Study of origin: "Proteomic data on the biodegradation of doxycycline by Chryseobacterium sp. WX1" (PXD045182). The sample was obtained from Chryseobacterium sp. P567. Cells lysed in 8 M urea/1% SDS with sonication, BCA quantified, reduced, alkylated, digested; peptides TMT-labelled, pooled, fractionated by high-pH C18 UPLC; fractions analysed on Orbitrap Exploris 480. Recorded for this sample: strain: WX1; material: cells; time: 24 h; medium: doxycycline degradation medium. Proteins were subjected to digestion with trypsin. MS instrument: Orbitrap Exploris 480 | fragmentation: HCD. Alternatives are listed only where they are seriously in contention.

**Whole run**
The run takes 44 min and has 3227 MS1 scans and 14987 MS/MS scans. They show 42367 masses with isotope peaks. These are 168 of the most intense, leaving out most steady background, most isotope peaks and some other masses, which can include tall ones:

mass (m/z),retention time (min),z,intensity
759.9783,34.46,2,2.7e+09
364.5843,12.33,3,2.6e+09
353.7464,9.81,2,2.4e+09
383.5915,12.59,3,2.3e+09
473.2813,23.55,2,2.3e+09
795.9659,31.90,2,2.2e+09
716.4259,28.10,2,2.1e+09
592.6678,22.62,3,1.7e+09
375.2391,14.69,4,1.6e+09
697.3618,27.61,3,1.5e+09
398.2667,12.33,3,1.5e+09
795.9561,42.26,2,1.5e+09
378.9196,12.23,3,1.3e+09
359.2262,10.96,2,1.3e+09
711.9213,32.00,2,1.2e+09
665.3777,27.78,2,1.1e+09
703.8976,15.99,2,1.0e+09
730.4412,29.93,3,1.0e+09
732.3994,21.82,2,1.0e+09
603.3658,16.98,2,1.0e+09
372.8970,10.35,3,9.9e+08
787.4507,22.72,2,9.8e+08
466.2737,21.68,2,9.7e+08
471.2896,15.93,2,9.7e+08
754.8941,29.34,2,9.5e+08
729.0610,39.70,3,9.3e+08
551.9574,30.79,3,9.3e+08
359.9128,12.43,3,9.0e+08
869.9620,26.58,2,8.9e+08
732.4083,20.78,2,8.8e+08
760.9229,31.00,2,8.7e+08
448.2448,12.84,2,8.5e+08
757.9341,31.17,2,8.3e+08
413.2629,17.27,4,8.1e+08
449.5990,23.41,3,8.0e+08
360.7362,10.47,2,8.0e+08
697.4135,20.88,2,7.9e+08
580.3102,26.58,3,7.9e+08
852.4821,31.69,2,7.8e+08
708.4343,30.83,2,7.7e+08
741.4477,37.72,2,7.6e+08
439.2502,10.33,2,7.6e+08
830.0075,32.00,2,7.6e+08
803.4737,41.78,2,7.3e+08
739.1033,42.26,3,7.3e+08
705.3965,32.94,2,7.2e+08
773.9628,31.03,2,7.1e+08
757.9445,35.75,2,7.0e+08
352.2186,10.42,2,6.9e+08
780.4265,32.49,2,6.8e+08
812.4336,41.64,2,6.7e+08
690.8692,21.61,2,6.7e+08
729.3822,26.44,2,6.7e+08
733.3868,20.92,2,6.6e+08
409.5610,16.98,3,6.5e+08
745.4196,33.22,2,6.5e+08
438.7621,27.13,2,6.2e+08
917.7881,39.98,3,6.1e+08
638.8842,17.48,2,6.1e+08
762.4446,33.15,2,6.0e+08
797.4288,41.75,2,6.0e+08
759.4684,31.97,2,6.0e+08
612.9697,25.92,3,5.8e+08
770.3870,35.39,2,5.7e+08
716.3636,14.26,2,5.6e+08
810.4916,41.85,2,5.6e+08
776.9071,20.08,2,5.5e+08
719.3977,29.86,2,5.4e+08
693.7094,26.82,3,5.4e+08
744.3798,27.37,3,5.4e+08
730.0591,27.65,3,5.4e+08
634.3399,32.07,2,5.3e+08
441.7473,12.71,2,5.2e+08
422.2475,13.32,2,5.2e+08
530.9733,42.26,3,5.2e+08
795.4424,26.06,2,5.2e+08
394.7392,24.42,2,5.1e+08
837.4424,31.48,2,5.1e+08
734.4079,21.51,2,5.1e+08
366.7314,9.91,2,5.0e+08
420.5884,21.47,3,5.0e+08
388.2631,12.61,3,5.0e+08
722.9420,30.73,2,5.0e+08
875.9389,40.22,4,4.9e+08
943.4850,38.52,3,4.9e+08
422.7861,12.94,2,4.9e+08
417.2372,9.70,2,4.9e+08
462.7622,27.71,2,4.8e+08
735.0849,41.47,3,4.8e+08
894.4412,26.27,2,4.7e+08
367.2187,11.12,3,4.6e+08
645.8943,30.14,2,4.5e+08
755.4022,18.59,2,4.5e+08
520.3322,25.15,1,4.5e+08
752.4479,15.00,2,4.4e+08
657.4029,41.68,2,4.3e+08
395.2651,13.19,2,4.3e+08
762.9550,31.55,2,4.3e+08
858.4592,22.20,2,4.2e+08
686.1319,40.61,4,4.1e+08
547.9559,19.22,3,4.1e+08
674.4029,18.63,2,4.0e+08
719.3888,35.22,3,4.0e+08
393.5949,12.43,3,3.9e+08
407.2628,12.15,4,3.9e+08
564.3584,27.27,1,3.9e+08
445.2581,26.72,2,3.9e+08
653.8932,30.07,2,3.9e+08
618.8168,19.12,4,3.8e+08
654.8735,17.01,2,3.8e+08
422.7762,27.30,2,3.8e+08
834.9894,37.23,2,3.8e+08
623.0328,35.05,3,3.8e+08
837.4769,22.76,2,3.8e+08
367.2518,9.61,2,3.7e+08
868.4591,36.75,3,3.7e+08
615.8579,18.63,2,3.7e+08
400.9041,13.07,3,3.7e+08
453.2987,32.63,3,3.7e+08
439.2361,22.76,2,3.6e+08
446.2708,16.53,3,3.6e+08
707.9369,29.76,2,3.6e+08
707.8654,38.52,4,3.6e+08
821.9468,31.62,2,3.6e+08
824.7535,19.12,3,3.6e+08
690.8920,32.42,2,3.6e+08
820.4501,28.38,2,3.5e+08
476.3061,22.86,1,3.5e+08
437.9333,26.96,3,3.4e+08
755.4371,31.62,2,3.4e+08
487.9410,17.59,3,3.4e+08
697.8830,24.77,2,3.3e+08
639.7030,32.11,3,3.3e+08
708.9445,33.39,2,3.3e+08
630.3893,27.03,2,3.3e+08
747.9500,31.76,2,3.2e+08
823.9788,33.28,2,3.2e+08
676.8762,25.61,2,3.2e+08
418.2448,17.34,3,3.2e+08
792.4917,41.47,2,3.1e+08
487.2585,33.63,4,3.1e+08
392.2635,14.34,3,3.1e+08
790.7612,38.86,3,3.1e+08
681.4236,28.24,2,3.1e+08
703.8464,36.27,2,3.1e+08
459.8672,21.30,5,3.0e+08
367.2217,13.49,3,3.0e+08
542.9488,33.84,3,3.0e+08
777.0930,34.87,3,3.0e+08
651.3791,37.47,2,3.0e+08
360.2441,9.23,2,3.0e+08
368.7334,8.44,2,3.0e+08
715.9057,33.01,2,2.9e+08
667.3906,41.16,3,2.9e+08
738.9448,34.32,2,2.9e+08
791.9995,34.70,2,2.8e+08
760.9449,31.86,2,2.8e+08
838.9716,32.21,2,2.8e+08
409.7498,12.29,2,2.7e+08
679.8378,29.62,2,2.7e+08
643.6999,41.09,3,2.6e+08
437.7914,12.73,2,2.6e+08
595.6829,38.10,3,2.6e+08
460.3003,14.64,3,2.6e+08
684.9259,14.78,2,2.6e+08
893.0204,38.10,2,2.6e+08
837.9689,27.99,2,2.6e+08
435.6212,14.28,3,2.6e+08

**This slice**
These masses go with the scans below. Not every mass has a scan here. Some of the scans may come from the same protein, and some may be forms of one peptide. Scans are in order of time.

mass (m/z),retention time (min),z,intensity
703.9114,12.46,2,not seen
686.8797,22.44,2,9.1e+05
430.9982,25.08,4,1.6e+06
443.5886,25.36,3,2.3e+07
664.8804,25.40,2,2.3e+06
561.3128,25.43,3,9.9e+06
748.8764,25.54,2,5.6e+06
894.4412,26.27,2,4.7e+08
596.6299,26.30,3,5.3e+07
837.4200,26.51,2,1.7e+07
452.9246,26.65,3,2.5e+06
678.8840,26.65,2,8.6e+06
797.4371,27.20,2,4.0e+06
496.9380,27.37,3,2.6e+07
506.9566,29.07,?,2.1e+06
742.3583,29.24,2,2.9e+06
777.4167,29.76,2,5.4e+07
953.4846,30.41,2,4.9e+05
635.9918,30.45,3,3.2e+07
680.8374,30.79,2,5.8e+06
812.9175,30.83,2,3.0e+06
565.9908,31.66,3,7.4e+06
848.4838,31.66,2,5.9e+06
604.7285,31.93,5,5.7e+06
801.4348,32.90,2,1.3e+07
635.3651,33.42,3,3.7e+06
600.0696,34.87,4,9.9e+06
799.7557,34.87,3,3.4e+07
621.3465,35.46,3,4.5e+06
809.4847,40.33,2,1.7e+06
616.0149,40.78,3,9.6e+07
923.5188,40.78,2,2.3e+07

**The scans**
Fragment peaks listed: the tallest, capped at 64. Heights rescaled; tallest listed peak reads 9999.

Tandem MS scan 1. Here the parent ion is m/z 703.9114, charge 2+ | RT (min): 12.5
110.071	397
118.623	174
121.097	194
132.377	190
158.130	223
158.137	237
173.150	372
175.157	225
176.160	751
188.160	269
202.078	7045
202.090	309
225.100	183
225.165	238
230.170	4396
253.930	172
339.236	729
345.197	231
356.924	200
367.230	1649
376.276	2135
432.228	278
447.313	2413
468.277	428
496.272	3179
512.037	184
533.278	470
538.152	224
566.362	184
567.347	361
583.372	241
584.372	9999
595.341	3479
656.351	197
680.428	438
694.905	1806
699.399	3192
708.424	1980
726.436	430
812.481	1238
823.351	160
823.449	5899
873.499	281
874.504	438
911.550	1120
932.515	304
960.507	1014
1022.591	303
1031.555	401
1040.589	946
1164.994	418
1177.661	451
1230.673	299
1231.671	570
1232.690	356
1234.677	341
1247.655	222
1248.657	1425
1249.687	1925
Fragment annotation:
376.276,y(1) +K(tmt)
447.313,y(2) +A
584.372,y(3) +H
699.399,y(4) +N(deam)
812.481,y(5) +I
911.550,y(6) +V
1040.589,y(7) +E
367.230,b(1) +(tmt)-H
496.272,b(2) +E
595.341,b(3) +V
708.424,b(4) +I
823.449,b(5) +N(deam)
960.507,b(6) +H
1031.555,b(7) +A
566.362,y(3)-H2O
1022.591,y(7)-H2O
339.236,a(1)
468.277,a(2)
567.347,a(3)
680.428,a(4)
932.515,a(6)
694.905,p-H2O++
110.071,immonium H
230.170,intact tag
Plausible peptides:
#1 (tmt)-HEVIN(deam)HAK(tmt) - 99%
From: Zinc ribbon domain (EU348_08440, A0A411DLF6, Chryseobacterium indologenes)

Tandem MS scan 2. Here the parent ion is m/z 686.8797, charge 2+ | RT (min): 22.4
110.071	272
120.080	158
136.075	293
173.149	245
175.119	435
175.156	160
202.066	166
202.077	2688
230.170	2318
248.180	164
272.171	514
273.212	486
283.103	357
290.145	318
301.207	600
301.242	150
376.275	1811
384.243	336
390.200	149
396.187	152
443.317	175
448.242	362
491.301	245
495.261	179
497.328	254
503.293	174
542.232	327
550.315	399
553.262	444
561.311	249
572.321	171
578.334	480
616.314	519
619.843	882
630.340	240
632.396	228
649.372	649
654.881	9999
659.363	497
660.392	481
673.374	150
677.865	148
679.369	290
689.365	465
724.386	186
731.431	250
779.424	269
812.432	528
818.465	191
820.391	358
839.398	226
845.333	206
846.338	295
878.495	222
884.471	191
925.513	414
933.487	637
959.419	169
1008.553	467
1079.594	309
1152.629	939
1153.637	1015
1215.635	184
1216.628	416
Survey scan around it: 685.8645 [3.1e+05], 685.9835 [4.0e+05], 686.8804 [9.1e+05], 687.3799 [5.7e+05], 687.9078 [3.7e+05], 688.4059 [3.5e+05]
Fragment annotation:
376.275,y(1) +K(tmt)
491.301,y(2) +D
578.334,y(3) +S
649.372,y(4) +A
812.432,y(5) +Y
925.513,y(6) +L
301.207,b(1) +(tmt)-A
448.242,b(2) +M(ox)
724.386,b(4) +LY
561.311,y(3)-NH3
1008.553,y(7)-CH4SO
384.243,b(2)-CH4SO
497.328,b(3)-CH4SO
660.392,b(4)-CH4SO
731.431,b(5)-CH4SO
818.465,b(6)-CH4SO
933.487,b(7)-CH4SO
273.212,a(1)
654.881,p-CH4SO++
136.075,immonium Y
230.170,intact tag
Plausible peptides:
#1 (tmt)-AM(ox)LYASDK(tmt) - 99%
From: Uncharacterized protein (AOB46_02230, A0A0N1KTK1, Chryseobacterium indologenes)

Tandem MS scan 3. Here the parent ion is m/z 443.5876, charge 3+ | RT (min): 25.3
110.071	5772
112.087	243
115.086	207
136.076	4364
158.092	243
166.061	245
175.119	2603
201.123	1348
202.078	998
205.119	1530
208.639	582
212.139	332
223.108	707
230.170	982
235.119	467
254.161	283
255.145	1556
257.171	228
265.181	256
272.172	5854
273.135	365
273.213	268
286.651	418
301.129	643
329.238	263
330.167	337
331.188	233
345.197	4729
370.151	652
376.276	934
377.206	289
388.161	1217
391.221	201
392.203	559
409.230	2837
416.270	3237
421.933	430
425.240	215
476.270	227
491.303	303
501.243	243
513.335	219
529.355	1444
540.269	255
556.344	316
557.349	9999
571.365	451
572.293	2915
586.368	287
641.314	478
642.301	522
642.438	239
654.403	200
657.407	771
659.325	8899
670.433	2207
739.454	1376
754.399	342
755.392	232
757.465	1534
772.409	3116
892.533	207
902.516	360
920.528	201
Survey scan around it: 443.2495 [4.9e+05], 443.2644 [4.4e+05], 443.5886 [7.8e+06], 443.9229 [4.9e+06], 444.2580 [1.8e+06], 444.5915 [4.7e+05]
Fragment annotation:
175.119,y(1) +R
272.172,y(2) +P
409.230,y(3) +H
205.119,y(3)++
572.293,y(4) +Y
286.651,y(4)++
659.325,y(5) +S
330.167,y(5)++
772.409,y(6) +L
345.197,b(1) +(tmt)-D
557.349,b(3) +VI
670.433,b(4) +L
757.465,b(5) +S
920.528,b(6) +Y
158.092,y(1)-NH3
254.161,y(2)-H2O
255.145,y(2)-NH3
391.221,y(3)-H2O
392.203,y(3)-NH3
641.314,y(5)-H2O
642.301,y(5)-NH3
754.399,y(6)-H2O
739.454,b(5)-H2O
902.516,b(6)-H2O
416.270,a(2)
529.355,a(3)
642.438,a(4)
892.533,a(6)
201.123,int LS
235.119,int HP
273.135,int YH-CO
301.129,int YH
370.151,int SYH-H2O
388.161,int SYH
501.243,int LSYH
110.071,immonium H
112.087,immonium R-NH3
136.076,immonium Y
230.170,intact tag
Plausible peptides:
#1 (tmt)-DVILSYHPR - 99%
From: Tyrosine recombinase XerC (xerD, A0A411DP27, Chryseobacterium indologenes)

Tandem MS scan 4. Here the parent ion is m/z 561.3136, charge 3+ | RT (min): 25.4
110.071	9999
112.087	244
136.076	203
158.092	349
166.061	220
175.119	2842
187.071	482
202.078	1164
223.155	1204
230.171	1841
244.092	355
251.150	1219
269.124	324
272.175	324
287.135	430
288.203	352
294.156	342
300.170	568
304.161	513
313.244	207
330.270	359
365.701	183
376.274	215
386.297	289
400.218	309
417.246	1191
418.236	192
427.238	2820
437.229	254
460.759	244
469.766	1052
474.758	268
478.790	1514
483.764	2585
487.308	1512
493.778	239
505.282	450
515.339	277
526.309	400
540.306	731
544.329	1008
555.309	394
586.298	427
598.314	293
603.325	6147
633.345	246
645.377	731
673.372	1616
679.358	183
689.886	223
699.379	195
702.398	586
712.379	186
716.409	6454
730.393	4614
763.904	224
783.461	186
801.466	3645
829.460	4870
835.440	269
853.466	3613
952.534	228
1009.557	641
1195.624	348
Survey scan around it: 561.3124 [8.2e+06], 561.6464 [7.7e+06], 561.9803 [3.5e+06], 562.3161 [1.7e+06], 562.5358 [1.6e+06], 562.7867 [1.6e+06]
Fragment annotation:
175.119,y(1) +R
304.161,y(2) +E
417.246,y(3) +L
603.325,y(4) +W
716.409,y(5) +L
853.466,y(6) +H
427.238,y(6)++
952.534,y(7) +V
1009.557,y(8) +G
505.282,y(8)++
1195.624,y(10) +GE
598.314,y(10)++
487.308,b(2) +K(tmt)E
544.329,b(3) +G
673.372,b(4) +E
730.393,b(5) +G
365.701,b(5)++
829.460,b(6) +V
483.764,b(7)++ +H
540.306,b(8)++ +L
633.345,b(9)++ +W
689.886,b(10)++ +L
158.092,y(1)-NH3
287.135,y(2)-NH3
400.218,y(3)-NH3
586.298,y(4)-NH3
699.379,y(5)-NH3
418.236,y(6)-H2O++
712.379,b(5)-H2O
474.758,b(7)-H2O++
330.270,a(1)
645.377,a(4)
702.398,a(5)
801.466,a(6)
555.309,p-H2O+++
187.071,int EG
223.155,int HL-CO
244.092,int GEG
251.150,int HL
272.175,int LW-CO
294.156,int GVH
300.170,int LW
437.229,int HLW
110.071,immonium H
112.087,immonium R-NH3
230.171,intact tag
Plausible peptides:
#1 K(tmt)EGEGVHLWLER - 80%
#2 (tmt)-KEGEGVHLWLER - 20%
From: cytochrome-c oxidase (ccoN, A0AAD0YWJ4, Chryseobacterium indologenes)

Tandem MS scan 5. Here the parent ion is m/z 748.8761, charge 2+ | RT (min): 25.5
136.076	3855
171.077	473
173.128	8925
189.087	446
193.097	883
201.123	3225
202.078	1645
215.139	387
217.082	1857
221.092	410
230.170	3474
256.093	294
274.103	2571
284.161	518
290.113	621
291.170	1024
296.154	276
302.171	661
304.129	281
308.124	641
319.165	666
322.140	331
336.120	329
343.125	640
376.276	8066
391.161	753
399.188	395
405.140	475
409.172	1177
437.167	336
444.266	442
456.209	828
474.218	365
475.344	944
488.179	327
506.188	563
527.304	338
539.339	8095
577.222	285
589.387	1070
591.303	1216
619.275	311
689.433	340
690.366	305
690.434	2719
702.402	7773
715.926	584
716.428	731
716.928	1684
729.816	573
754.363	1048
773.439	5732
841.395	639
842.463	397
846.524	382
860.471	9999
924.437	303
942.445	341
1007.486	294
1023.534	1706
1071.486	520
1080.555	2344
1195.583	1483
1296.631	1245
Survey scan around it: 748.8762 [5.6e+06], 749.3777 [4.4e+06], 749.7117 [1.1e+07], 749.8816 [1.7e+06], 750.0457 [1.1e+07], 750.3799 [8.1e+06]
Fragment annotation:
376.276,y(1) +K(tmt)
539.339,y(2) +Y
702.402,y(3) +Y
773.439,y(4) +A
860.471,y(5) +S
1023.534,y(6) +Y
1080.555,y(7) +G
1195.583,y(8) +D
1296.631,y(9) +T
201.123,b(2) +SI
302.171,b(3) +T
474.218,b(5) +DG
842.463,y(5)-H2O
284.161,b(3)-H2O
399.188,b(4)-H2O
456.209,b(5)-H2O
619.275,b(6)-H2O
173.128,a(2)
189.087,int TD-CO
193.097,int GY-CO
215.139,int IT
217.082,int TD
221.092,int GY
256.093,int TDG-H2O
274.103,int TDG
290.113,int GYS-H2O
304.129,int YSA-H2O
308.124,int GYS
322.140,int YSA
336.120,int DGY
437.167,int TDGY
136.076,immonium Y
230.170,intact tag
Plausible peptides:
#1 SITDGYSAYYK(tmt) - 99%
From: Peptidoglycan glycosyltransferase (EU348_18195, A0A411DRK9, Chryseobacterium indologenes)

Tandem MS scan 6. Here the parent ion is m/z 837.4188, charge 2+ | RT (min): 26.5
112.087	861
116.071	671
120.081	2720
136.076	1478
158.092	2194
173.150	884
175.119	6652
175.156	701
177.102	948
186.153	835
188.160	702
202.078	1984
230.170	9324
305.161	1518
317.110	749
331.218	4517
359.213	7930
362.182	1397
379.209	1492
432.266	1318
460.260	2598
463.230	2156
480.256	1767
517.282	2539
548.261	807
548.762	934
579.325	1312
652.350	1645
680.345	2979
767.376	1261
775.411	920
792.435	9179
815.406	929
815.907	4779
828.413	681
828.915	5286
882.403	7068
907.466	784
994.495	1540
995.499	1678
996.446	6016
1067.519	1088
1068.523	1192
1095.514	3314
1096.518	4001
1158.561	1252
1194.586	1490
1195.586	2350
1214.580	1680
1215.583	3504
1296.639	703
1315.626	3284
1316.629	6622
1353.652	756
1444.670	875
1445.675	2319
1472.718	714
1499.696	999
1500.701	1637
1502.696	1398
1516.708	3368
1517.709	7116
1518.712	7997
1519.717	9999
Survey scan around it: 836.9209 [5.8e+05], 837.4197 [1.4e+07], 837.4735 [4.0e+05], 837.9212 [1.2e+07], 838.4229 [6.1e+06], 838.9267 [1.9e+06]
Fragment annotation:
175.119,y(1) +R
379.209,y(3) +GF
792.435,y(7)
907.466,y(8) +D
994.495,y(9) +S
1214.580,y(11) +GY
1315.626,y(12) +T
359.213,b(1) +(tmt)-E
460.260,b(2) +T
517.282,b(3) +G
680.345,b(4) +Y
767.376,b(5) +S
882.403,b(6) +D
996.446,b(7) +N
158.092,y(1)-NH3
305.161,y(2)-NH3
362.182,y(3)-NH3
775.411,y(7)-NH3
331.218,a(1)
432.266,a(2)
652.350,a(4)
828.413,p-H2O++
317.110,int SDN
112.087,immonium R-NH3
120.081,immonium F
136.076,immonium Y
230.170,intact tag
995.499,y(9) M+1
Plausible peptides:
#1 (tmt)-ETGYSDNIVSGFR - 75%
#2 (tmt)-ETGYSDNVISGFR - 20%
From: SusC/RagA family TonB-linked outer membrane protein (AOB46_06790, A0A0N0IX52, Chryseobacterium indologenes), if the peptide is right

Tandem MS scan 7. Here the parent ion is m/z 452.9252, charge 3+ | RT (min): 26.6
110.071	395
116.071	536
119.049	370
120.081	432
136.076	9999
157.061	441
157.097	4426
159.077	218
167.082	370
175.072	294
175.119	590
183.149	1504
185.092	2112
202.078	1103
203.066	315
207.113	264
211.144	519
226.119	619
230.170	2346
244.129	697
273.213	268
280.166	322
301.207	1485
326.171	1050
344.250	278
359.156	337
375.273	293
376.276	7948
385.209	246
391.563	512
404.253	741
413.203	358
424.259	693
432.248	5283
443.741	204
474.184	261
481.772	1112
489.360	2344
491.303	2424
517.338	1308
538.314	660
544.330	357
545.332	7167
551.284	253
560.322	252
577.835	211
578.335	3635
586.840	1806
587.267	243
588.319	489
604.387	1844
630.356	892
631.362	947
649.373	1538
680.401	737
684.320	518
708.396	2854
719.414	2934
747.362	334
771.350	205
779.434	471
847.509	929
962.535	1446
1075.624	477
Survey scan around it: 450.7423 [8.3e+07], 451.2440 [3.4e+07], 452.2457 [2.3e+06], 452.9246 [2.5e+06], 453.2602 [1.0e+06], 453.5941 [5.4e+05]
Against scan 2, the neutral mass is about 15.99 Da lighter. Shared peaks include scan 2's b(1), y(1), y(2), y(3) and y(4). Moved by the same mass: scan 2's b(2) to 432.248, b(4) to 708.396.
Fragment annotation:
376.276,y(1) +K(tmt)
491.303,y(2) +D
578.335,y(3) +S
649.373,y(4) +A
301.207,b(1) +(tmt)-A
432.248,b(2) +M
545.332,b(3) +L
708.396,b(4) +Y
779.434,b(5) +A
560.322,y(3)-H2O
631.362,y(4)-H2O
273.213,a(1)
404.253,a(2)
517.338,a(3)
680.401,a(4)
159.077,int AS
175.072,int SD-CO
203.066,int SD
136.076,immonium Y
230.170,intact tag
Plausible peptides:
#1 (tmt)-AMLYASDK(tmt) - 99%
From: Uncharacterized protein (AOB46_02230, A0A0N1KTK1, Chryseobacterium indologenes)

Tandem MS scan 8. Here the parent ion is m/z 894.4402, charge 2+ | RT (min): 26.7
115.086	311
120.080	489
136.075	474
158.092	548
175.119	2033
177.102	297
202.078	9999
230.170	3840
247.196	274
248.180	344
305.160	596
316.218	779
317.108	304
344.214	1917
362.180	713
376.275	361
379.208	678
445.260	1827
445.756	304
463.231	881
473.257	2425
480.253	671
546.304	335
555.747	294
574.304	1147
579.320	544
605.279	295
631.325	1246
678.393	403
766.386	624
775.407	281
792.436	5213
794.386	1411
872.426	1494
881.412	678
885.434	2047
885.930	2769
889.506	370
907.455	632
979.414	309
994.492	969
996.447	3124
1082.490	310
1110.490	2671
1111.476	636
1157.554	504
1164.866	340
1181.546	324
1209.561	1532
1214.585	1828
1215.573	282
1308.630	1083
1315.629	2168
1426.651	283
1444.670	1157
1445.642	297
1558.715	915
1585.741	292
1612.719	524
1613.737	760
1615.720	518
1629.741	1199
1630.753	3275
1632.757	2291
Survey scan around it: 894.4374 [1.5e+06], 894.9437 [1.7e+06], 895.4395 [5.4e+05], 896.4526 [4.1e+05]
Fragment annotation:
175.119,y(1) +R
379.208,y(3) +GF
678.393,y(6) +IVS
792.436,y(7) +N
907.455,y(8) +D
994.492,y(9) +S
1157.554,y(10) +Y
1214.585,y(11) +G
1315.629,y(12) +T
1444.670,y(13) +E
344.214,b(1) +(tmt)-N
473.257,b(2) +E
574.304,b(3) +T
631.325,b(4) +G
794.386,b(5) +Y
881.412,b(6) +S
996.447,b(7) +D
1110.490,b(8) +N
158.092,y(1)-NH3
305.160,y(2)-NH3
362.180,y(3)-NH3
775.407,y(7)-NH3
1426.651,y(13)-H2O
979.414,b(7)-NH3
316.218,a(1)
445.260,a(2)
546.304,a(3)
1082.490,a(8)
885.434,p-H2O++
885.930,p-NH3++
317.108,int SDN
120.080,immonium F
136.075,immonium Y
230.170,intact tag
Plausible peptides:
#1 (tmt)-NETGYSDNIVSGFR - 85%
#2 (tmt)-NETGYSDNVISGFR - 10%
From: SusC/RagA family TonB-linked outer membrane protein (AOB46_06790, A0A0N0IX52, Chryseobacterium indologenes)

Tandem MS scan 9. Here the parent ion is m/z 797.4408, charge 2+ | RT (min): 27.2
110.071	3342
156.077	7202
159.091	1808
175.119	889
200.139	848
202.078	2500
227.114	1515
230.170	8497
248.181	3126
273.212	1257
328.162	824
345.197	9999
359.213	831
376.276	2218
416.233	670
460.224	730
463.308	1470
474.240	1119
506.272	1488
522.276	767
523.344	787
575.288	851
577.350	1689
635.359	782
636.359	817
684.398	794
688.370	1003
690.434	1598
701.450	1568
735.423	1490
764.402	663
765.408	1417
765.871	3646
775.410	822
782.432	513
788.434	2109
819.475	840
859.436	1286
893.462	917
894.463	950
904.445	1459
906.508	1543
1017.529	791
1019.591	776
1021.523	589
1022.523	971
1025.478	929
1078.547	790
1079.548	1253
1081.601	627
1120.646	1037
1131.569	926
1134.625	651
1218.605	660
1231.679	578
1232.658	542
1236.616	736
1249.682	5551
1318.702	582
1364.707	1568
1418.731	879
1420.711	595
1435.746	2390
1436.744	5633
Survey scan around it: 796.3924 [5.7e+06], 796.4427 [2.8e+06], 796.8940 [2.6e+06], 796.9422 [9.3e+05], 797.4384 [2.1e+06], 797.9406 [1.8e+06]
Fragment annotation:
376.276,y(1) +K(tmt)
463.308,y(2) +S
577.350,y(3) +N
690.434,y(4) +L
819.475,y(5) +E
906.508,y(6) +S
1019.591,y(7) +L
1120.646,y(8) +T
1249.682,y(9) +E
345.197,b(1) +(tmt)-N(deam)
474.240,b(2) +E
575.288,b(3) +T
688.370,b(4) +L
775.410,b(5) +S
904.445,b(6) +E
1017.529,b(7) +L
1131.569,b(8) +N
1218.605,b(9) +S
1231.679,y(9)-H2O
1232.658,y(9)-NH3
788.434,p-H2O++
230.170,intact tag
Plausible peptides:
#1 (tmt)-N(deam)ETLSELNSK(tmt) - 99%
From: a variant or close relative of Zinc ribbon domain (EU348_08440, A0A411DLF6, Chryseobacterium indologenes)

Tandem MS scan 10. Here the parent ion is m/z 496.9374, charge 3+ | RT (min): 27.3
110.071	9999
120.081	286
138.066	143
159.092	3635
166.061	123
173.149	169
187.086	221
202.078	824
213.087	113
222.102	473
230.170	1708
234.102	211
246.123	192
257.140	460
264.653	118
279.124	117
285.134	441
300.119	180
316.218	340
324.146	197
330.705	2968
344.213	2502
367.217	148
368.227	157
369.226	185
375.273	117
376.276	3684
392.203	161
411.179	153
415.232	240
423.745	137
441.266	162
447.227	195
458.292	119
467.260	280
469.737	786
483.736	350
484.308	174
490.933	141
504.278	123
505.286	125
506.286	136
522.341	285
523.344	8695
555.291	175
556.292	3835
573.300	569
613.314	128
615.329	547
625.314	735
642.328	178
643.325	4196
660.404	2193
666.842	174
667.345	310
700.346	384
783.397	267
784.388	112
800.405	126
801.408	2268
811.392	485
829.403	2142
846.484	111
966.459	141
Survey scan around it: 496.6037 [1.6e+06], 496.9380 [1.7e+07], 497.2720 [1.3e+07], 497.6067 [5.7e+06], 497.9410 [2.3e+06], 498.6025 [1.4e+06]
Fragment annotation:
376.276,y(1) +K(tmt)
523.344,y(2) +F
660.404,y(3) +H
330.705,y(3)++
846.484,y(4) +W
423.745,y(4)++
467.260,y(5)++ +S
573.300,y(7)++ +PD
344.213,b(1) +(tmt)-N
441.266,b(2) +P
556.292,b(3) +D
643.325,b(4) +S
829.403,b(5) +W
966.459,b(6) +H
483.736,b(6)++
415.232,y(4)-NH3++
625.314,b(4)-H2O
811.392,b(5)-H2O
316.218,a(1)
615.329,a(4)
801.408,a(5)
490.933,p-H2O+++
213.087,int PD
257.140,int HF-CO
285.134,int HF
300.119,int PDS
324.146,int WH
411.179,int SWH
110.071,immonium H
120.081,immonium F
159.092,immonium W
230.170,intact tag
Plausible peptides:
#1 (tmt)-NPDSWHFK(tmt) - 99%
From: cytochrome-c oxidase (ccoN, A0AAD0YWJ4, Chryseobacterium indologenes)

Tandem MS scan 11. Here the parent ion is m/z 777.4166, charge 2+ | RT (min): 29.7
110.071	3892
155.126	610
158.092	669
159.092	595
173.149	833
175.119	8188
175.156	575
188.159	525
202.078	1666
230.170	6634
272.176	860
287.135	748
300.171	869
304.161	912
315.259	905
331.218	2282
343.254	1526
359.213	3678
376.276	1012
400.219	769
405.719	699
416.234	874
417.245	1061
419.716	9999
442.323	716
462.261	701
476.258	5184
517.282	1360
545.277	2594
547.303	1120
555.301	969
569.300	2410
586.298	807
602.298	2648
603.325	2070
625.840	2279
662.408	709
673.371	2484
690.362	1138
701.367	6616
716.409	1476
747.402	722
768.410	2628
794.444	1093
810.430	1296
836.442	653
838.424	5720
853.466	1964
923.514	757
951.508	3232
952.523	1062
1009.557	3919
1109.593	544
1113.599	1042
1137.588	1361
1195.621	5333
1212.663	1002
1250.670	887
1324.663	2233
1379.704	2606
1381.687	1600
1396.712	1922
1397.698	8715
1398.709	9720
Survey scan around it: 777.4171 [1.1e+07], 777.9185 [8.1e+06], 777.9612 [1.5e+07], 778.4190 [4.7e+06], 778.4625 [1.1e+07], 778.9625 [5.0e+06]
Fragment annotation:
175.119,y(1) +R
304.161,y(2) +E
417.245,y(3) +L
603.325,y(4) +W
716.409,y(5) +L
853.466,y(6) +H
1009.557,y(8) +GV
1195.621,y(10) +GE
359.213,b(1) +(tmt)-E
416.234,b(2) +G
545.277,b(3) +E
602.298,b(4) +G
701.367,b(5) +V
838.424,b(6) +H
419.716,b(6)++
951.508,b(7) +L
476.258,b(7)++
1137.588,b(8) +W
569.300,b(8)++
1250.670,b(9) +L
625.840,b(9)++
1379.704,b(10) +E
690.362,b(10)++
158.092,y(1)-NH3
287.135,y(2)-NH3
400.219,y(3)-NH3
586.298,y(4)-NH3
836.442,y(6)-NH3
331.218,a(1)
517.282,a(3)
673.371,a(5)
810.430,a(6)
923.514,a(7)
1109.593,a(8)
768.410,p-H2O++
272.176,int LW-CO
300.171,int LW
110.071,immonium H
159.092,immonium W
230.170,intact tag
Plausible peptides:
#1 (tmt)-EGEGVHLWLER - 99%
From: cytochrome-c oxidase (ccoN, A0AAD0YWJ4, Chryseobacterium indologenes)

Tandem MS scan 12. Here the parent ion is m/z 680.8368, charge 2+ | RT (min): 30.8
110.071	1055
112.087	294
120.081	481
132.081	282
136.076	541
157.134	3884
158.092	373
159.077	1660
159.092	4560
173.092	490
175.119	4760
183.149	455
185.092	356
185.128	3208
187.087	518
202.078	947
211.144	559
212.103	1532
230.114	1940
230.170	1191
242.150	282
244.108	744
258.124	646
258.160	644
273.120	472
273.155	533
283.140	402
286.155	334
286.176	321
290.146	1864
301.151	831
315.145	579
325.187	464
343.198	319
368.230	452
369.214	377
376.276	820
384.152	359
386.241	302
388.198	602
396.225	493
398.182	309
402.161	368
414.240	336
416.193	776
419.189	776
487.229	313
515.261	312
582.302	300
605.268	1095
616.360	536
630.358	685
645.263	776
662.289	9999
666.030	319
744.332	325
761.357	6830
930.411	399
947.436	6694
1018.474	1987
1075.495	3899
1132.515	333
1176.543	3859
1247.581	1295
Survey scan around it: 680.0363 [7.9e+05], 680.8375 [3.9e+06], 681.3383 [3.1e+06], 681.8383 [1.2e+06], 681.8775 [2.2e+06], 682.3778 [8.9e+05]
Fragment annotation:
175.119,y(1) +R
290.146,y(2) +D
419.189,y(3) +E
605.268,y(4) +W
662.289,y(5) +G
761.357,y(6) +V
947.436,y(7) +W
1018.474,y(8) +A
1075.495,y(9) +G
1176.543,y(10) +T
1247.581,y(11) +A
185.128,b(2) +LA
286.176,b(3) +T
343.198,b(4) +G
158.092,y(1)-NH3
273.120,y(2)-NH3
402.161,y(3)-NH3
645.263,y(5)-NH3
744.332,y(6)-NH3
930.411,y(7)-NH3
325.187,b(4)-H2O
396.225,b(5)-H2O
582.302,b(6)-H2O
157.134,a(2)
159.077,int TG
173.092,int AT
212.103,int ATG-H2O
230.114,int ATG
244.108,int GW
258.124,int AW
258.160,int WV-CO
286.155,int WV
301.151,int ATGA
315.145,int GAW
416.193,int TGAW
112.087,immonium R-NH3
159.092,immonium W
Plausible peptides:
#1 LATGAWVGWEDR - 99%
From: Peptidoglycan glycosyltransferase (EU348_18195, A0A411DRK9, Chryseobacterium indologenes)

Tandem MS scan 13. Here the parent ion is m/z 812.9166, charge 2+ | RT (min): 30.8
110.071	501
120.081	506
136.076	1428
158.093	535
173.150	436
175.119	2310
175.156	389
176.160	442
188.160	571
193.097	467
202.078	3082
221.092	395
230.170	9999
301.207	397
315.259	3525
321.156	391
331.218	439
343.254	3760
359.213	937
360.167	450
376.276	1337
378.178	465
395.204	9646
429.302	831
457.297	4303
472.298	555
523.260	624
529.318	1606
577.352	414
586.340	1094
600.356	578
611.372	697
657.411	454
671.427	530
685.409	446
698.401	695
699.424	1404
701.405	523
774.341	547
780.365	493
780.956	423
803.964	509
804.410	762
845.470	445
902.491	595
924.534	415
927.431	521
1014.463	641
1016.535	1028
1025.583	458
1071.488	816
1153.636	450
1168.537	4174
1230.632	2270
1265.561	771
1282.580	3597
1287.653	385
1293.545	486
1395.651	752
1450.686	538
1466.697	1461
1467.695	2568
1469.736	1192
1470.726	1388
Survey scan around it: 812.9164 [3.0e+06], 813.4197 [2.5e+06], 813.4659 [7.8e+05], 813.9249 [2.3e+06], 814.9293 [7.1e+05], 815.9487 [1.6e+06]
Fragment annotation:
175.119,y(1) +R
395.204,y(3) +GY
780.365,y(7)
927.431,y(8) +F
1014.463,y(9) +S
1071.488,y(10) +G
1168.537,y(11) +P
1282.580,y(12) +N
343.254,b(1) +(tmt)-I
457.297,b(2) +N
611.372,b(4) +PG
698.401,b(5) +S
845.470,b(6) +F
902.491,b(7) +G
1016.535,b(8) +N
1230.632,b(10) +VD
1287.653,b(11) +G
158.093,y(1)-NH3
321.156,y(2)-NH3
378.178,y(3)-NH3
1265.561,y(12)-NH3
315.259,a(1)
429.302,a(2)
804.410,p-NH3++
193.097,int GY-CO
221.092,int GY
120.081,immonium F
136.076,immonium Y
230.170,intact tag
Plausible peptides:
#1 (tmt)-INPGSFGNVDGYR - 99%
From: SusC/RagA family TonB-linked outer membrane protein (AOB46_06790, A0A0N0IX52, Chryseobacterium indologenes)

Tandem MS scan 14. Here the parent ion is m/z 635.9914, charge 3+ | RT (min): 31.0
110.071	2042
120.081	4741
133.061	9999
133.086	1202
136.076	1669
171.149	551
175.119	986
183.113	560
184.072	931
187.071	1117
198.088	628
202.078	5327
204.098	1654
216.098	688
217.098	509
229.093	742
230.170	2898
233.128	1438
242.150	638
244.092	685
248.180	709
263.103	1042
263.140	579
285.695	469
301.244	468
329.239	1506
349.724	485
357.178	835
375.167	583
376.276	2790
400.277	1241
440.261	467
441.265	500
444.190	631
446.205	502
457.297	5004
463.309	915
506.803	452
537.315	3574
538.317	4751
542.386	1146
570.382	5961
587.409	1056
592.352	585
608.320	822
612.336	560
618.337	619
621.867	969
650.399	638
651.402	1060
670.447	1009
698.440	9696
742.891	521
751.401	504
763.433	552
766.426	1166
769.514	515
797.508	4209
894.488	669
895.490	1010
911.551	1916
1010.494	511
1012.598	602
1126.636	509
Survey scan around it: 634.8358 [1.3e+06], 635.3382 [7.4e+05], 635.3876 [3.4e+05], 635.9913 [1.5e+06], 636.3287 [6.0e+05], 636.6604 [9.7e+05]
Fragment annotation:
133.061,y(1) +N
204.098,y(2) +A
329.239,b(1) +(tmt)-V
400.277,b(2) +A
457.297,b(3) +G
570.382,b(4) +L
698.440,b(5) +Q
797.508,b(6) +V
911.551,b(7) +N
1012.598,b(8) +T
1126.636,b(9) +N
187.071,y(2)-NH3
301.244,a(1)
542.386,a(4)
670.447,a(5)
769.514,a(6)
198.088,int NT-H2O
216.098,int NT
229.093,int NN
242.150,int LQ
120.081,immonium F
230.170,intact tag
Plausible peptides:
#1 (tmt)-VAGLQVNTNNNFGGSAN - 99%
From: SusC/RagA family TonB-linked outer membrane protein (AOB46_06790, A0A0N0IX52, Chryseobacterium indologenes)

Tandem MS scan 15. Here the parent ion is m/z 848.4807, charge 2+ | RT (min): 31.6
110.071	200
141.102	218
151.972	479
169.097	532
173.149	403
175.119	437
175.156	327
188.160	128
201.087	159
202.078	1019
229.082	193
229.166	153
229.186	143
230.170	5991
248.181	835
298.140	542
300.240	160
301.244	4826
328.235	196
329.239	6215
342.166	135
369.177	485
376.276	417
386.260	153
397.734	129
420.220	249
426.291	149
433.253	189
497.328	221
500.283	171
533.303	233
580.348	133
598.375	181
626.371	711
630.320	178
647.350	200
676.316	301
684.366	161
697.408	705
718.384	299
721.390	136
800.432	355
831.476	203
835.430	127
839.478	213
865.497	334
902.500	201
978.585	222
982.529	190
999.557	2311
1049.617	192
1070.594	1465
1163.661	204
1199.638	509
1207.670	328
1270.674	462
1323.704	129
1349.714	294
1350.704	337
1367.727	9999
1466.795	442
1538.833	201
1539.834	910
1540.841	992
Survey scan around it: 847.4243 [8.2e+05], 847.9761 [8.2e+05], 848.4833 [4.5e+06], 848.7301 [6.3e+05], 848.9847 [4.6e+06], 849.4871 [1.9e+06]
Fragment annotation:
175.119,y(1) +R
420.220,y(4) +GST
533.303,y(5) +I
647.350,y(6) +N
718.384,y(7) +A
902.500,y(9) +AL
999.557,y(10) +P
500.283,y(10)++
1070.594,y(11) +A
1199.638,y(12) +E
1270.674,y(13) +A
1367.727,y(14) +P
684.366,y(14)++
329.239,b(1) +(tmt)-V
426.291,b(2) +P
497.328,b(3) +A
626.371,b(4) +E
697.408,b(5) +A
865.497,b(7) +PA
978.585,b(8) +L
1049.617,b(9) +A
1163.661,b(10) +N
630.320,y(6)-NH3
982.529,y(10)-NH3
1349.714,y(14)-H2O
1350.704,y(14)-NH3
301.244,a(1)
598.375,a(4)
839.478,p-H2O++
141.102,int PA-CO
169.097,int PA
201.087,int AE
298.140,int PAE
369.177,int PAEA
580.348,int PALANI
230.170,intact tag
Plausible peptides:
#1 (tmt)-VPAEAPALANIGSTR - 99%
From: cytochrome-c oxidase (ccoN, A0AAD0YWJ4, Chryseobacterium indologenes)

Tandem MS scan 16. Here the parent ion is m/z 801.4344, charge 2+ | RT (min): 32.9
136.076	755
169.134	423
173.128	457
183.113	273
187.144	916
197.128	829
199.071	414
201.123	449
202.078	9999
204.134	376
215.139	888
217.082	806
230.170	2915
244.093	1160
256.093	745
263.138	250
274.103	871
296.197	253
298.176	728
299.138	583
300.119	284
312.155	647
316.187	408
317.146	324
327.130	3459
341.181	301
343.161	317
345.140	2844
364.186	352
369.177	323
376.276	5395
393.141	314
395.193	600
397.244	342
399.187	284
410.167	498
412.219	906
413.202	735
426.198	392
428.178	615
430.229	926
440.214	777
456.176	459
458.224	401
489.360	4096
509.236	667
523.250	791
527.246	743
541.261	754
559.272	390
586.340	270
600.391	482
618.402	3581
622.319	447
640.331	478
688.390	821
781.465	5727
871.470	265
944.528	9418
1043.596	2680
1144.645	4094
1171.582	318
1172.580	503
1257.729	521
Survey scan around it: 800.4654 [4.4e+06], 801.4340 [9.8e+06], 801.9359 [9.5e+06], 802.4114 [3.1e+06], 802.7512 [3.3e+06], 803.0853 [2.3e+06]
Fragment annotation:
376.276,y(1) +K(tmt)
489.360,y(2) +I
618.402,y(3) +E
781.465,y(4) +Y
944.528,y(5) +Y
1043.596,y(6) +V
1144.645,y(7) +T
1257.729,y(8) +I
244.093,b(3) +AGD
345.140,b(4) +T
458.224,b(5) +I
559.272,b(6) +T
600.391,y(3)-H2O
327.130,b(4)-H2O
440.214,b(5)-H2O
541.261,b(6)-H2O
640.331,b(7)-H2O
317.146,a(4)
430.229,a(5)
173.128,int TV-CO
183.113,int TV-H2O
187.144,int TI-CO
197.128,int TI-H2O
199.071,int DT-H2O
201.123,int TV
215.139,int TI
217.082,int DT
256.093,int GDT-H2O
263.138,int VY
274.103,int GDT
298.176,int TIT-H2O
316.187,int TIT
364.186,int TVY
456.176,int YYE
527.246,int TVYY
136.076,immonium Y
230.170,intact tag
Plausible peptides:
#1 AGDTITVYYEIK(tmt) - 99%
From: Large ribosomal subunit protein bL19 (rplS, A0A1Z3VXZ7, Chryseobacterium indologenes)

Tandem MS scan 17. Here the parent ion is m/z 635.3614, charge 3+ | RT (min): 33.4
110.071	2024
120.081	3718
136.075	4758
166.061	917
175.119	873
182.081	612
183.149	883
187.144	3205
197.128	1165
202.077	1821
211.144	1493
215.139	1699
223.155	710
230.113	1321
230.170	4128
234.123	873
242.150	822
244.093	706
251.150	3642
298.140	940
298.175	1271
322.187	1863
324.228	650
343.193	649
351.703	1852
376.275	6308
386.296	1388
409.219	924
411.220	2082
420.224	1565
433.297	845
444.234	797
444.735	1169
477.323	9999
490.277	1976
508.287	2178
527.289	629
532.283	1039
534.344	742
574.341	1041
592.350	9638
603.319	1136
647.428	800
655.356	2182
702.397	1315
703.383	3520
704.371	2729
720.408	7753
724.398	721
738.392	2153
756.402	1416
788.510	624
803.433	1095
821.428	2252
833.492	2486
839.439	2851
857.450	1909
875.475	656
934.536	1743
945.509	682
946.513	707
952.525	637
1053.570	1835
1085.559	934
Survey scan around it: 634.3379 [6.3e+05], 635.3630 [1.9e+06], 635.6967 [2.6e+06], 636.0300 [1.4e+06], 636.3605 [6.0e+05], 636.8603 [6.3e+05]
Fragment annotation:
376.275,y(1) +K(tmt)
477.323,y(2) +T
592.350,y(3) +D
720.408,y(4) +Q
833.492,y(5) +L
934.536,y(6) +T
251.150,b(2) +LH
322.187,b(3) +A
409.219,b(4) +S
508.287,b(5) +V
655.356,b(6) +F
756.402,b(7) +T
857.450,b(8) +T
574.341,y(3)-H2O
702.397,y(4)-H2O
703.383,y(4)-NH3
351.703,y(4)-H2O++
490.277,b(5)-H2O
738.392,b(7)-H2O
839.439,b(8)-H2O
420.224,b(8)-H2O++
952.525,b(9)-H2O
1053.570,b(10)-H2O
527.289,b(10)-H2O++
223.155,a(2)
187.144,int TL-CO
197.128,int TL-H2O
215.139,int TL
242.150,int LQ
244.093,int QD
110.071,immonium H
120.081,immonium F
230.170,intact tag
Plausible peptides:
#1 LHASVFTTLTLQDTK(tmt) - 99%
From: SusC/RagA family TonB-linked outer membrane protein (AOB46_06790, A0A0N0IX52, Chryseobacterium indologenes)

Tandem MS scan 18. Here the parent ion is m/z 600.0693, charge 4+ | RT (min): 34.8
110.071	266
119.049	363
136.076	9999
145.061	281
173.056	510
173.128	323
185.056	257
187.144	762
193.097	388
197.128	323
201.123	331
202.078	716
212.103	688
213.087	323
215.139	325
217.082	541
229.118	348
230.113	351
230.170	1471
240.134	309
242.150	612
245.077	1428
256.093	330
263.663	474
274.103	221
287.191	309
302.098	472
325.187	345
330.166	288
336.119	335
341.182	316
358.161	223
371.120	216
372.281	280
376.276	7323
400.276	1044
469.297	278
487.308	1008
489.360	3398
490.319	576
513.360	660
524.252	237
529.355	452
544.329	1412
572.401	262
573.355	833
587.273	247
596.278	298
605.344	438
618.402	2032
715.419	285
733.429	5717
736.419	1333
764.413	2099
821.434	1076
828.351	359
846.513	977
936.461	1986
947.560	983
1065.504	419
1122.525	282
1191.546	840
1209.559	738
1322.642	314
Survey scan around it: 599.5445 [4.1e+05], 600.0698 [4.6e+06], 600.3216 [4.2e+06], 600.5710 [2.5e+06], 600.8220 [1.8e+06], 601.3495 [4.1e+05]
Fragment annotation:
376.276,y(1) +K(tmt)
489.360,y(2) +I
618.402,y(3) +E
733.429,y(4) +D
846.513,y(5) +I
947.560,y(6) +T
287.191,b(1) +(tmt)-G
400.276,b(2) +L
487.308,b(3) +S
544.329,b(4) +G
764.413,b(6) +GY
821.434,b(7) +G
936.461,b(8) +D
1065.504,b(9) +E
1122.525,b(10) +G
1209.559,b(11) +S
1322.642,b(12) +L
715.419,y(4)-H2O
469.297,b(3)-H2O
1191.546,b(11)-H2O
372.281,a(2)
736.419,a(6)
145.061,int SG
173.056,int GD
173.128,int LS-CO
187.144,int TI-CO
197.128,int TI-H2O
201.123,int LS
212.103,int QT-H2O
215.139,int TI
217.082,int DE-CO
229.118,int ID
230.113,int QT
242.150,int LQ
245.077,int DE
256.093,int EGS-H2O
274.103,int EGS
302.098,int GDE
330.166,int TID
336.119,int YGD
358.161,int IDE
136.076,immonium Y
230.170,intact tag
Plausible peptides:
#1 (tmt)-GLSGGYGDEGSLQTIDEIK(tmt) - 99%
From: Peptidoglycan glycosyltransferase (EU348_18195, A0A411DRK9, Chryseobacterium indologenes)

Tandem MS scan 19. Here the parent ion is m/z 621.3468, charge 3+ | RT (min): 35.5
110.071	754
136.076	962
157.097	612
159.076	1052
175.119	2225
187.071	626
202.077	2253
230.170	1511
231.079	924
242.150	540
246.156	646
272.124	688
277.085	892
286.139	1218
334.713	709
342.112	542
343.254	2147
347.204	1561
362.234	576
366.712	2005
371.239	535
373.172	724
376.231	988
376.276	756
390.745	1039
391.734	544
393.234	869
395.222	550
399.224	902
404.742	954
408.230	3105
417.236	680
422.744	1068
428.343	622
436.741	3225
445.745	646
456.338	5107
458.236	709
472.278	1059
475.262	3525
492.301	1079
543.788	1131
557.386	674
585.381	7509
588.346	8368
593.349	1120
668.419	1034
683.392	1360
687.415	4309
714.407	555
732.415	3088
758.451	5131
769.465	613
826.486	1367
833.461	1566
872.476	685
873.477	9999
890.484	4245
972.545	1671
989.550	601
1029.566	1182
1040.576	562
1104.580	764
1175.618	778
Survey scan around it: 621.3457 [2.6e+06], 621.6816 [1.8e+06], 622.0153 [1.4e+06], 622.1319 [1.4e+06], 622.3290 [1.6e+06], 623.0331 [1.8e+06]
Fragment annotation:
175.119,y(1) +R
246.156,y(2) +A
347.204,y(3) +T
475.262,y(4) +Q
588.346,y(5) +I
687.415,y(6) +V
758.451,y(7) +A
873.477,y(8) +D
972.545,y(9) +V
1029.566,y(10) +G
343.254,b(1) +(tmt)-L
456.338,b(2) +I
585.381,b(3) +E
732.415,b(4) +M(ox)
833.461,b(5) +T
890.484,b(6) +G
989.550,b(7) +V
1104.580,b(8) +D
1175.618,b(9) +A
458.236,y(4)-NH3
668.419,b(4)-CH4SO
714.407,b(4)-H2O
769.465,b(5)-CH4SO
826.486,b(6)-CH4SO
872.476,b(6)-H2O
1040.576,b(8)-CH4SO
428.343,a(2)
557.386,a(3)
157.097,int GV
159.076,int TG
187.071,int DA
242.150,int IQ
272.124,int GVD
277.085,int EM(ox)
286.139,int VDA
373.172,int TGVD
399.224,int DAVI
230.170,intact tag
Plausible peptides:
#1 (tmt)-LIEM(ox)TGVDAVIQTAR - 99%
From: Peptidoglycan glycosyltransferase (EU348_18195, A0A411DRK9, Chryseobacterium indologenes)

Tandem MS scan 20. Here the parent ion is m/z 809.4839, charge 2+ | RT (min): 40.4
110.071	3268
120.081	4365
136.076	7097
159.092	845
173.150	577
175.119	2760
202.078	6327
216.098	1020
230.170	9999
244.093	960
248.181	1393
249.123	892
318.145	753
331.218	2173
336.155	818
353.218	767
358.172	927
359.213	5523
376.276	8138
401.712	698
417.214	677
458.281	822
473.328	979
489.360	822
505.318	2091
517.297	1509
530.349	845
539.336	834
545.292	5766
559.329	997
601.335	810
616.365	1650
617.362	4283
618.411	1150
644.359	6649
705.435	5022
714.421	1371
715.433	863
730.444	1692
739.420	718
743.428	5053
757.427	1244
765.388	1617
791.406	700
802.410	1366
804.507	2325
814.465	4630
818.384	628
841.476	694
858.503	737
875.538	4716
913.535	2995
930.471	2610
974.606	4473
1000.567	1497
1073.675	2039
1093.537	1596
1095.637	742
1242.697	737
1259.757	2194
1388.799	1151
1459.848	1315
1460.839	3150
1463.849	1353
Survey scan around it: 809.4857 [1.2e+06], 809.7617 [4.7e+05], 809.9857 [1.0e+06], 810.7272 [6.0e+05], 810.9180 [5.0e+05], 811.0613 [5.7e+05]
Fragment annotation:
376.276,y(1) +K(tmt)
505.318,y(2) +E
705.435,y(4) +SL
804.507,y(5) +V
875.538,y(6) +A
974.606,y(7) +V
1073.675,y(8) +V
1259.757,y(9) +W
359.213,b(1) +(tmt)-E
545.292,b(2) +W
644.359,b(3) +V
743.428,b(4) +V
814.465,b(5) +A
913.535,b(6) +V
1000.567,b(7) +S
1242.697,b(9) +LE
1095.637,b(8)-H2O
331.218,a(1)
517.297,a(2)
616.365,a(3)
715.433,a(4)
159.092,immonium W
230.170,intact tag
Plausible peptides:
#1 (tmt)-EWVVAVSLEK(tmt) - 99%
From: Peptidoglycan glycosyltransferase (EU348_18195, A0A411DRK9, Chryseobacterium indologenes)

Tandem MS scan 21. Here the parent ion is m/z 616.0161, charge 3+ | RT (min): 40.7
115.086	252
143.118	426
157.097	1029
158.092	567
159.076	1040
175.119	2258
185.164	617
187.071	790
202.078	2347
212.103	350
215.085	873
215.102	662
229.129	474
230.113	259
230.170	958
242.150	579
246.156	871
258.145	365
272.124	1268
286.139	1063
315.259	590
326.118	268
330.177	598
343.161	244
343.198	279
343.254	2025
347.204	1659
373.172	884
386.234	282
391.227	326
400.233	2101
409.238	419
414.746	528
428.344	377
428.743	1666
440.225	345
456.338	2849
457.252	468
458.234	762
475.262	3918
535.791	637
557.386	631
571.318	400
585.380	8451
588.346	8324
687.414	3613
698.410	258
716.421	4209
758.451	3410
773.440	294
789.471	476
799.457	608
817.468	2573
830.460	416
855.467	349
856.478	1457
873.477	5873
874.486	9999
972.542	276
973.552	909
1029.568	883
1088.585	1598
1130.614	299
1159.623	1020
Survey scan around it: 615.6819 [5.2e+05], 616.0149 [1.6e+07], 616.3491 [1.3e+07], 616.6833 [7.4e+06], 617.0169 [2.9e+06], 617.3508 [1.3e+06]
Against scan 19, this peptide measures about 15.99 Da lighter. Shared peaks include that scan's y(3), y(4), y(5), y(6), y(7), y(8), y(9) and y(10). Shifted by that mass: scan 19's b(4) to 716.421, b(5) to 817.468, b(6) to 874.486, b(7) to 973.552, b(8) to 1088.585.
Fragment annotation:
175.119,y(1) +R
246.156,y(2) +A
347.204,y(3) +T
475.262,y(4) +Q
588.346,y(5) +I
687.414,y(6) +V
758.451,y(7) +A
873.477,y(8) +D
972.542,y(9) +V
1029.568,y(10) +G
1130.614,y(11) +T
343.254,b(1) +(tmt)-L
456.338,b(2) +I
585.380,b(3) +E
716.421,b(4) +M
817.468,b(5) +T
874.486,b(6) +G
973.552,b(7) +V
1088.585,b(8) +D
1159.623,b(9) +A
158.092,y(1)-NH3
229.129,y(2)-NH3
330.177,y(3)-NH3
457.252,y(4)-H2O
458.234,y(4)-NH3
571.318,y(5)-NH3
855.467,y(8)-H2O
698.410,b(4)-H2O
799.457,b(5)-H2O
856.478,b(6)-H2O
315.259,a(1)
428.344,a(2)
557.386,a(3)
789.471,a(5)
157.097,int GV
159.076,int TG
187.071,int DA
212.103,int QT-H2O
215.102,int VD
230.113,int QT
242.150,int IQ
258.145,int TGV
272.124,int GVD
286.139,int VDA
343.161,int GVDA
343.198,int IQT
373.172,int TGVD
230.170,intact tag
Plausible peptides:
#1 (tmt)-LIEMTGVDAVIQTAR - 99%
From: Peptidoglycan glycosyltransferase (EU348_18195, A0A411DRK9, Chryseobacterium indologenes)

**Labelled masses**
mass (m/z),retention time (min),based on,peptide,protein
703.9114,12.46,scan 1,(tmt)-HEVIN(deam)HAK(tmt),Zinc ribbon domain (A0A411DLF6)
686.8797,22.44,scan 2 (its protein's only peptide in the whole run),(tmt)-AM(ox)LYASDK(tmt),Uncharacterized protein (A0A0N1KTK1) (rests on one peptide)
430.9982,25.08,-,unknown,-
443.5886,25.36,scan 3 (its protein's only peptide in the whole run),(tmt)-DVILSYHPR,xerD (rests on one peptide)
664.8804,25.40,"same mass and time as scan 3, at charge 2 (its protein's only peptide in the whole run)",(tmt)-DVILSYHPR,xerD (rests on one peptide)
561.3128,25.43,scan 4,K(tmt)EGEGVHLWLER (site uncertain),ccoN
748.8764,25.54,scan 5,SITDGYSAYYK(tmt),Peptidoglycan glycosyltransferase (A0A411DRK9)
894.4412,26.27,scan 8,(tmt)-NETGYSDNIVSGFR,SusC/RagA family TonB-linked outer membrane protein (A0A0N0IX52)
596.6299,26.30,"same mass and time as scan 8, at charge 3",(tmt)-NETGYSDNIVSGFR,SusC/RagA family TonB-linked outer membrane protein (A0A0N0IX52)
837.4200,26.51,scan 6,(tmt)-ETGYSDNIVSGFR (uncertain),"SusC/RagA family TonB-linked outer membrane protein (A0A0N0IX52), if the peptide is right"
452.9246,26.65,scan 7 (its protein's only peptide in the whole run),(tmt)-AMLYASDK(tmt),Uncharacterized protein (A0A0N1KTK1) (rests on one peptide)
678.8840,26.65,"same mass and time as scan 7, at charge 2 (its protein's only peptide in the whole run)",(tmt)-AMLYASDK(tmt),Uncharacterized protein (A0A0N1KTK1) (rests on one peptide)
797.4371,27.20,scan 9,(tmt)-N(deam)ETLSELNSK(tmt),a variant or close relative of Zinc ribbon domain (A0A411DLF6)
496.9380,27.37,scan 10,(tmt)-NPDSWHFK(tmt),ccoN
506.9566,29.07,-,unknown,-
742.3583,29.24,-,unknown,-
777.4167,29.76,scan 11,(tmt)-EGEGVHLWLER,ccoN
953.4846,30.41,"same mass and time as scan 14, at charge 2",(tmt)-VAGLQVNTNNNFGGSAN,SusC/RagA family TonB-linked outer membrane protein (A0A0N0IX52)
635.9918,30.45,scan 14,(tmt)-VAGLQVNTNNNFGGSAN,SusC/RagA family TonB-linked outer membrane protein (A0A0N0IX52)
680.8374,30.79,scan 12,LATGAWVGWEDR,Peptidoglycan glycosyltransferase (A0A411DRK9)
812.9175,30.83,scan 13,(tmt)-INPGSFGNVDGYR,SusC/RagA family TonB-linked outer membrane protein (A0A0N0IX52)
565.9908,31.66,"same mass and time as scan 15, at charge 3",(tmt)-VPAEAPALANIGSTR,ccoN
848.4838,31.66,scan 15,(tmt)-VPAEAPALANIGSTR,ccoN
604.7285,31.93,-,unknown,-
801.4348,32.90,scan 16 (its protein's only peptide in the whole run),AGDTITVYYEIK(tmt),rplS (rests on one peptide)
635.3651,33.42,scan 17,LHASVFTTLTLQDTK(tmt),SusC/RagA family TonB-linked outer membrane protein (A0A0N0IX52)
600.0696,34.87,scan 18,(tmt)-GLSGGYGDEGSLQTIDEIK(tmt),Peptidoglycan glycosyltransferase (A0A411DRK9)
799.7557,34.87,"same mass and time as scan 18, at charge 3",(tmt)-GLSGGYGDEGSLQTIDEIK(tmt),Peptidoglycan glycosyltransferase (A0A411DRK9)
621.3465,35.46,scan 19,(tmt)-LIEM(ox)TGVDAVIQTAR,Peptidoglycan glycosyltransferase (A0A411DRK9)
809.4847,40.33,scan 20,(tmt)-EWVVAVSLEK(tmt),Peptidoglycan glycosyltransferase (A0A411DRK9)
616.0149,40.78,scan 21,(tmt)-LIEMTGVDAVIQTAR,Peptidoglycan glycosyltransferase (A0A411DRK9)
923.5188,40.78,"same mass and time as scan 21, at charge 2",(tmt)-LIEMTGVDAVIQTAR,Peptidoglycan glycosyltransferase (A0A411DRK9)

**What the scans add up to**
- Scans 1 and 9: 2 peptides of Zinc ribbon domain (EU348_08440, A0A411DLF6, Chryseobacterium indologenes) or of its close relatives.
- Scans 4, 10, 11 and 15: 4 peptides of cytochrome-c oxidase (ccoN, A0AAD0YWJ4, Chryseobacterium indologenes). These scans cover residues 492-518 and 629-636 of its 759 residues.
- Scans 5, 12, 18, 19, 20 and 21: 5 peptides of Peptidoglycan glycosyltransferase (EU348_18195, A0A411DRK9, Chryseobacterium indologenes). These scans cover residues 171-180, 285-295, 534-548, 673-684 and 740-758 of its 792 residues.
- Scans 8, 13, 14 and 17: 4 peptides of SusC/RagA family TonB-linked outer membrane protein (AOB46_06790, A0A0N0IX52, Chryseobacterium indologenes). These scans cover residues 80-96, 332-346, 349-362 and 879-891 of its 982 residues. Scan 6 may belong here too.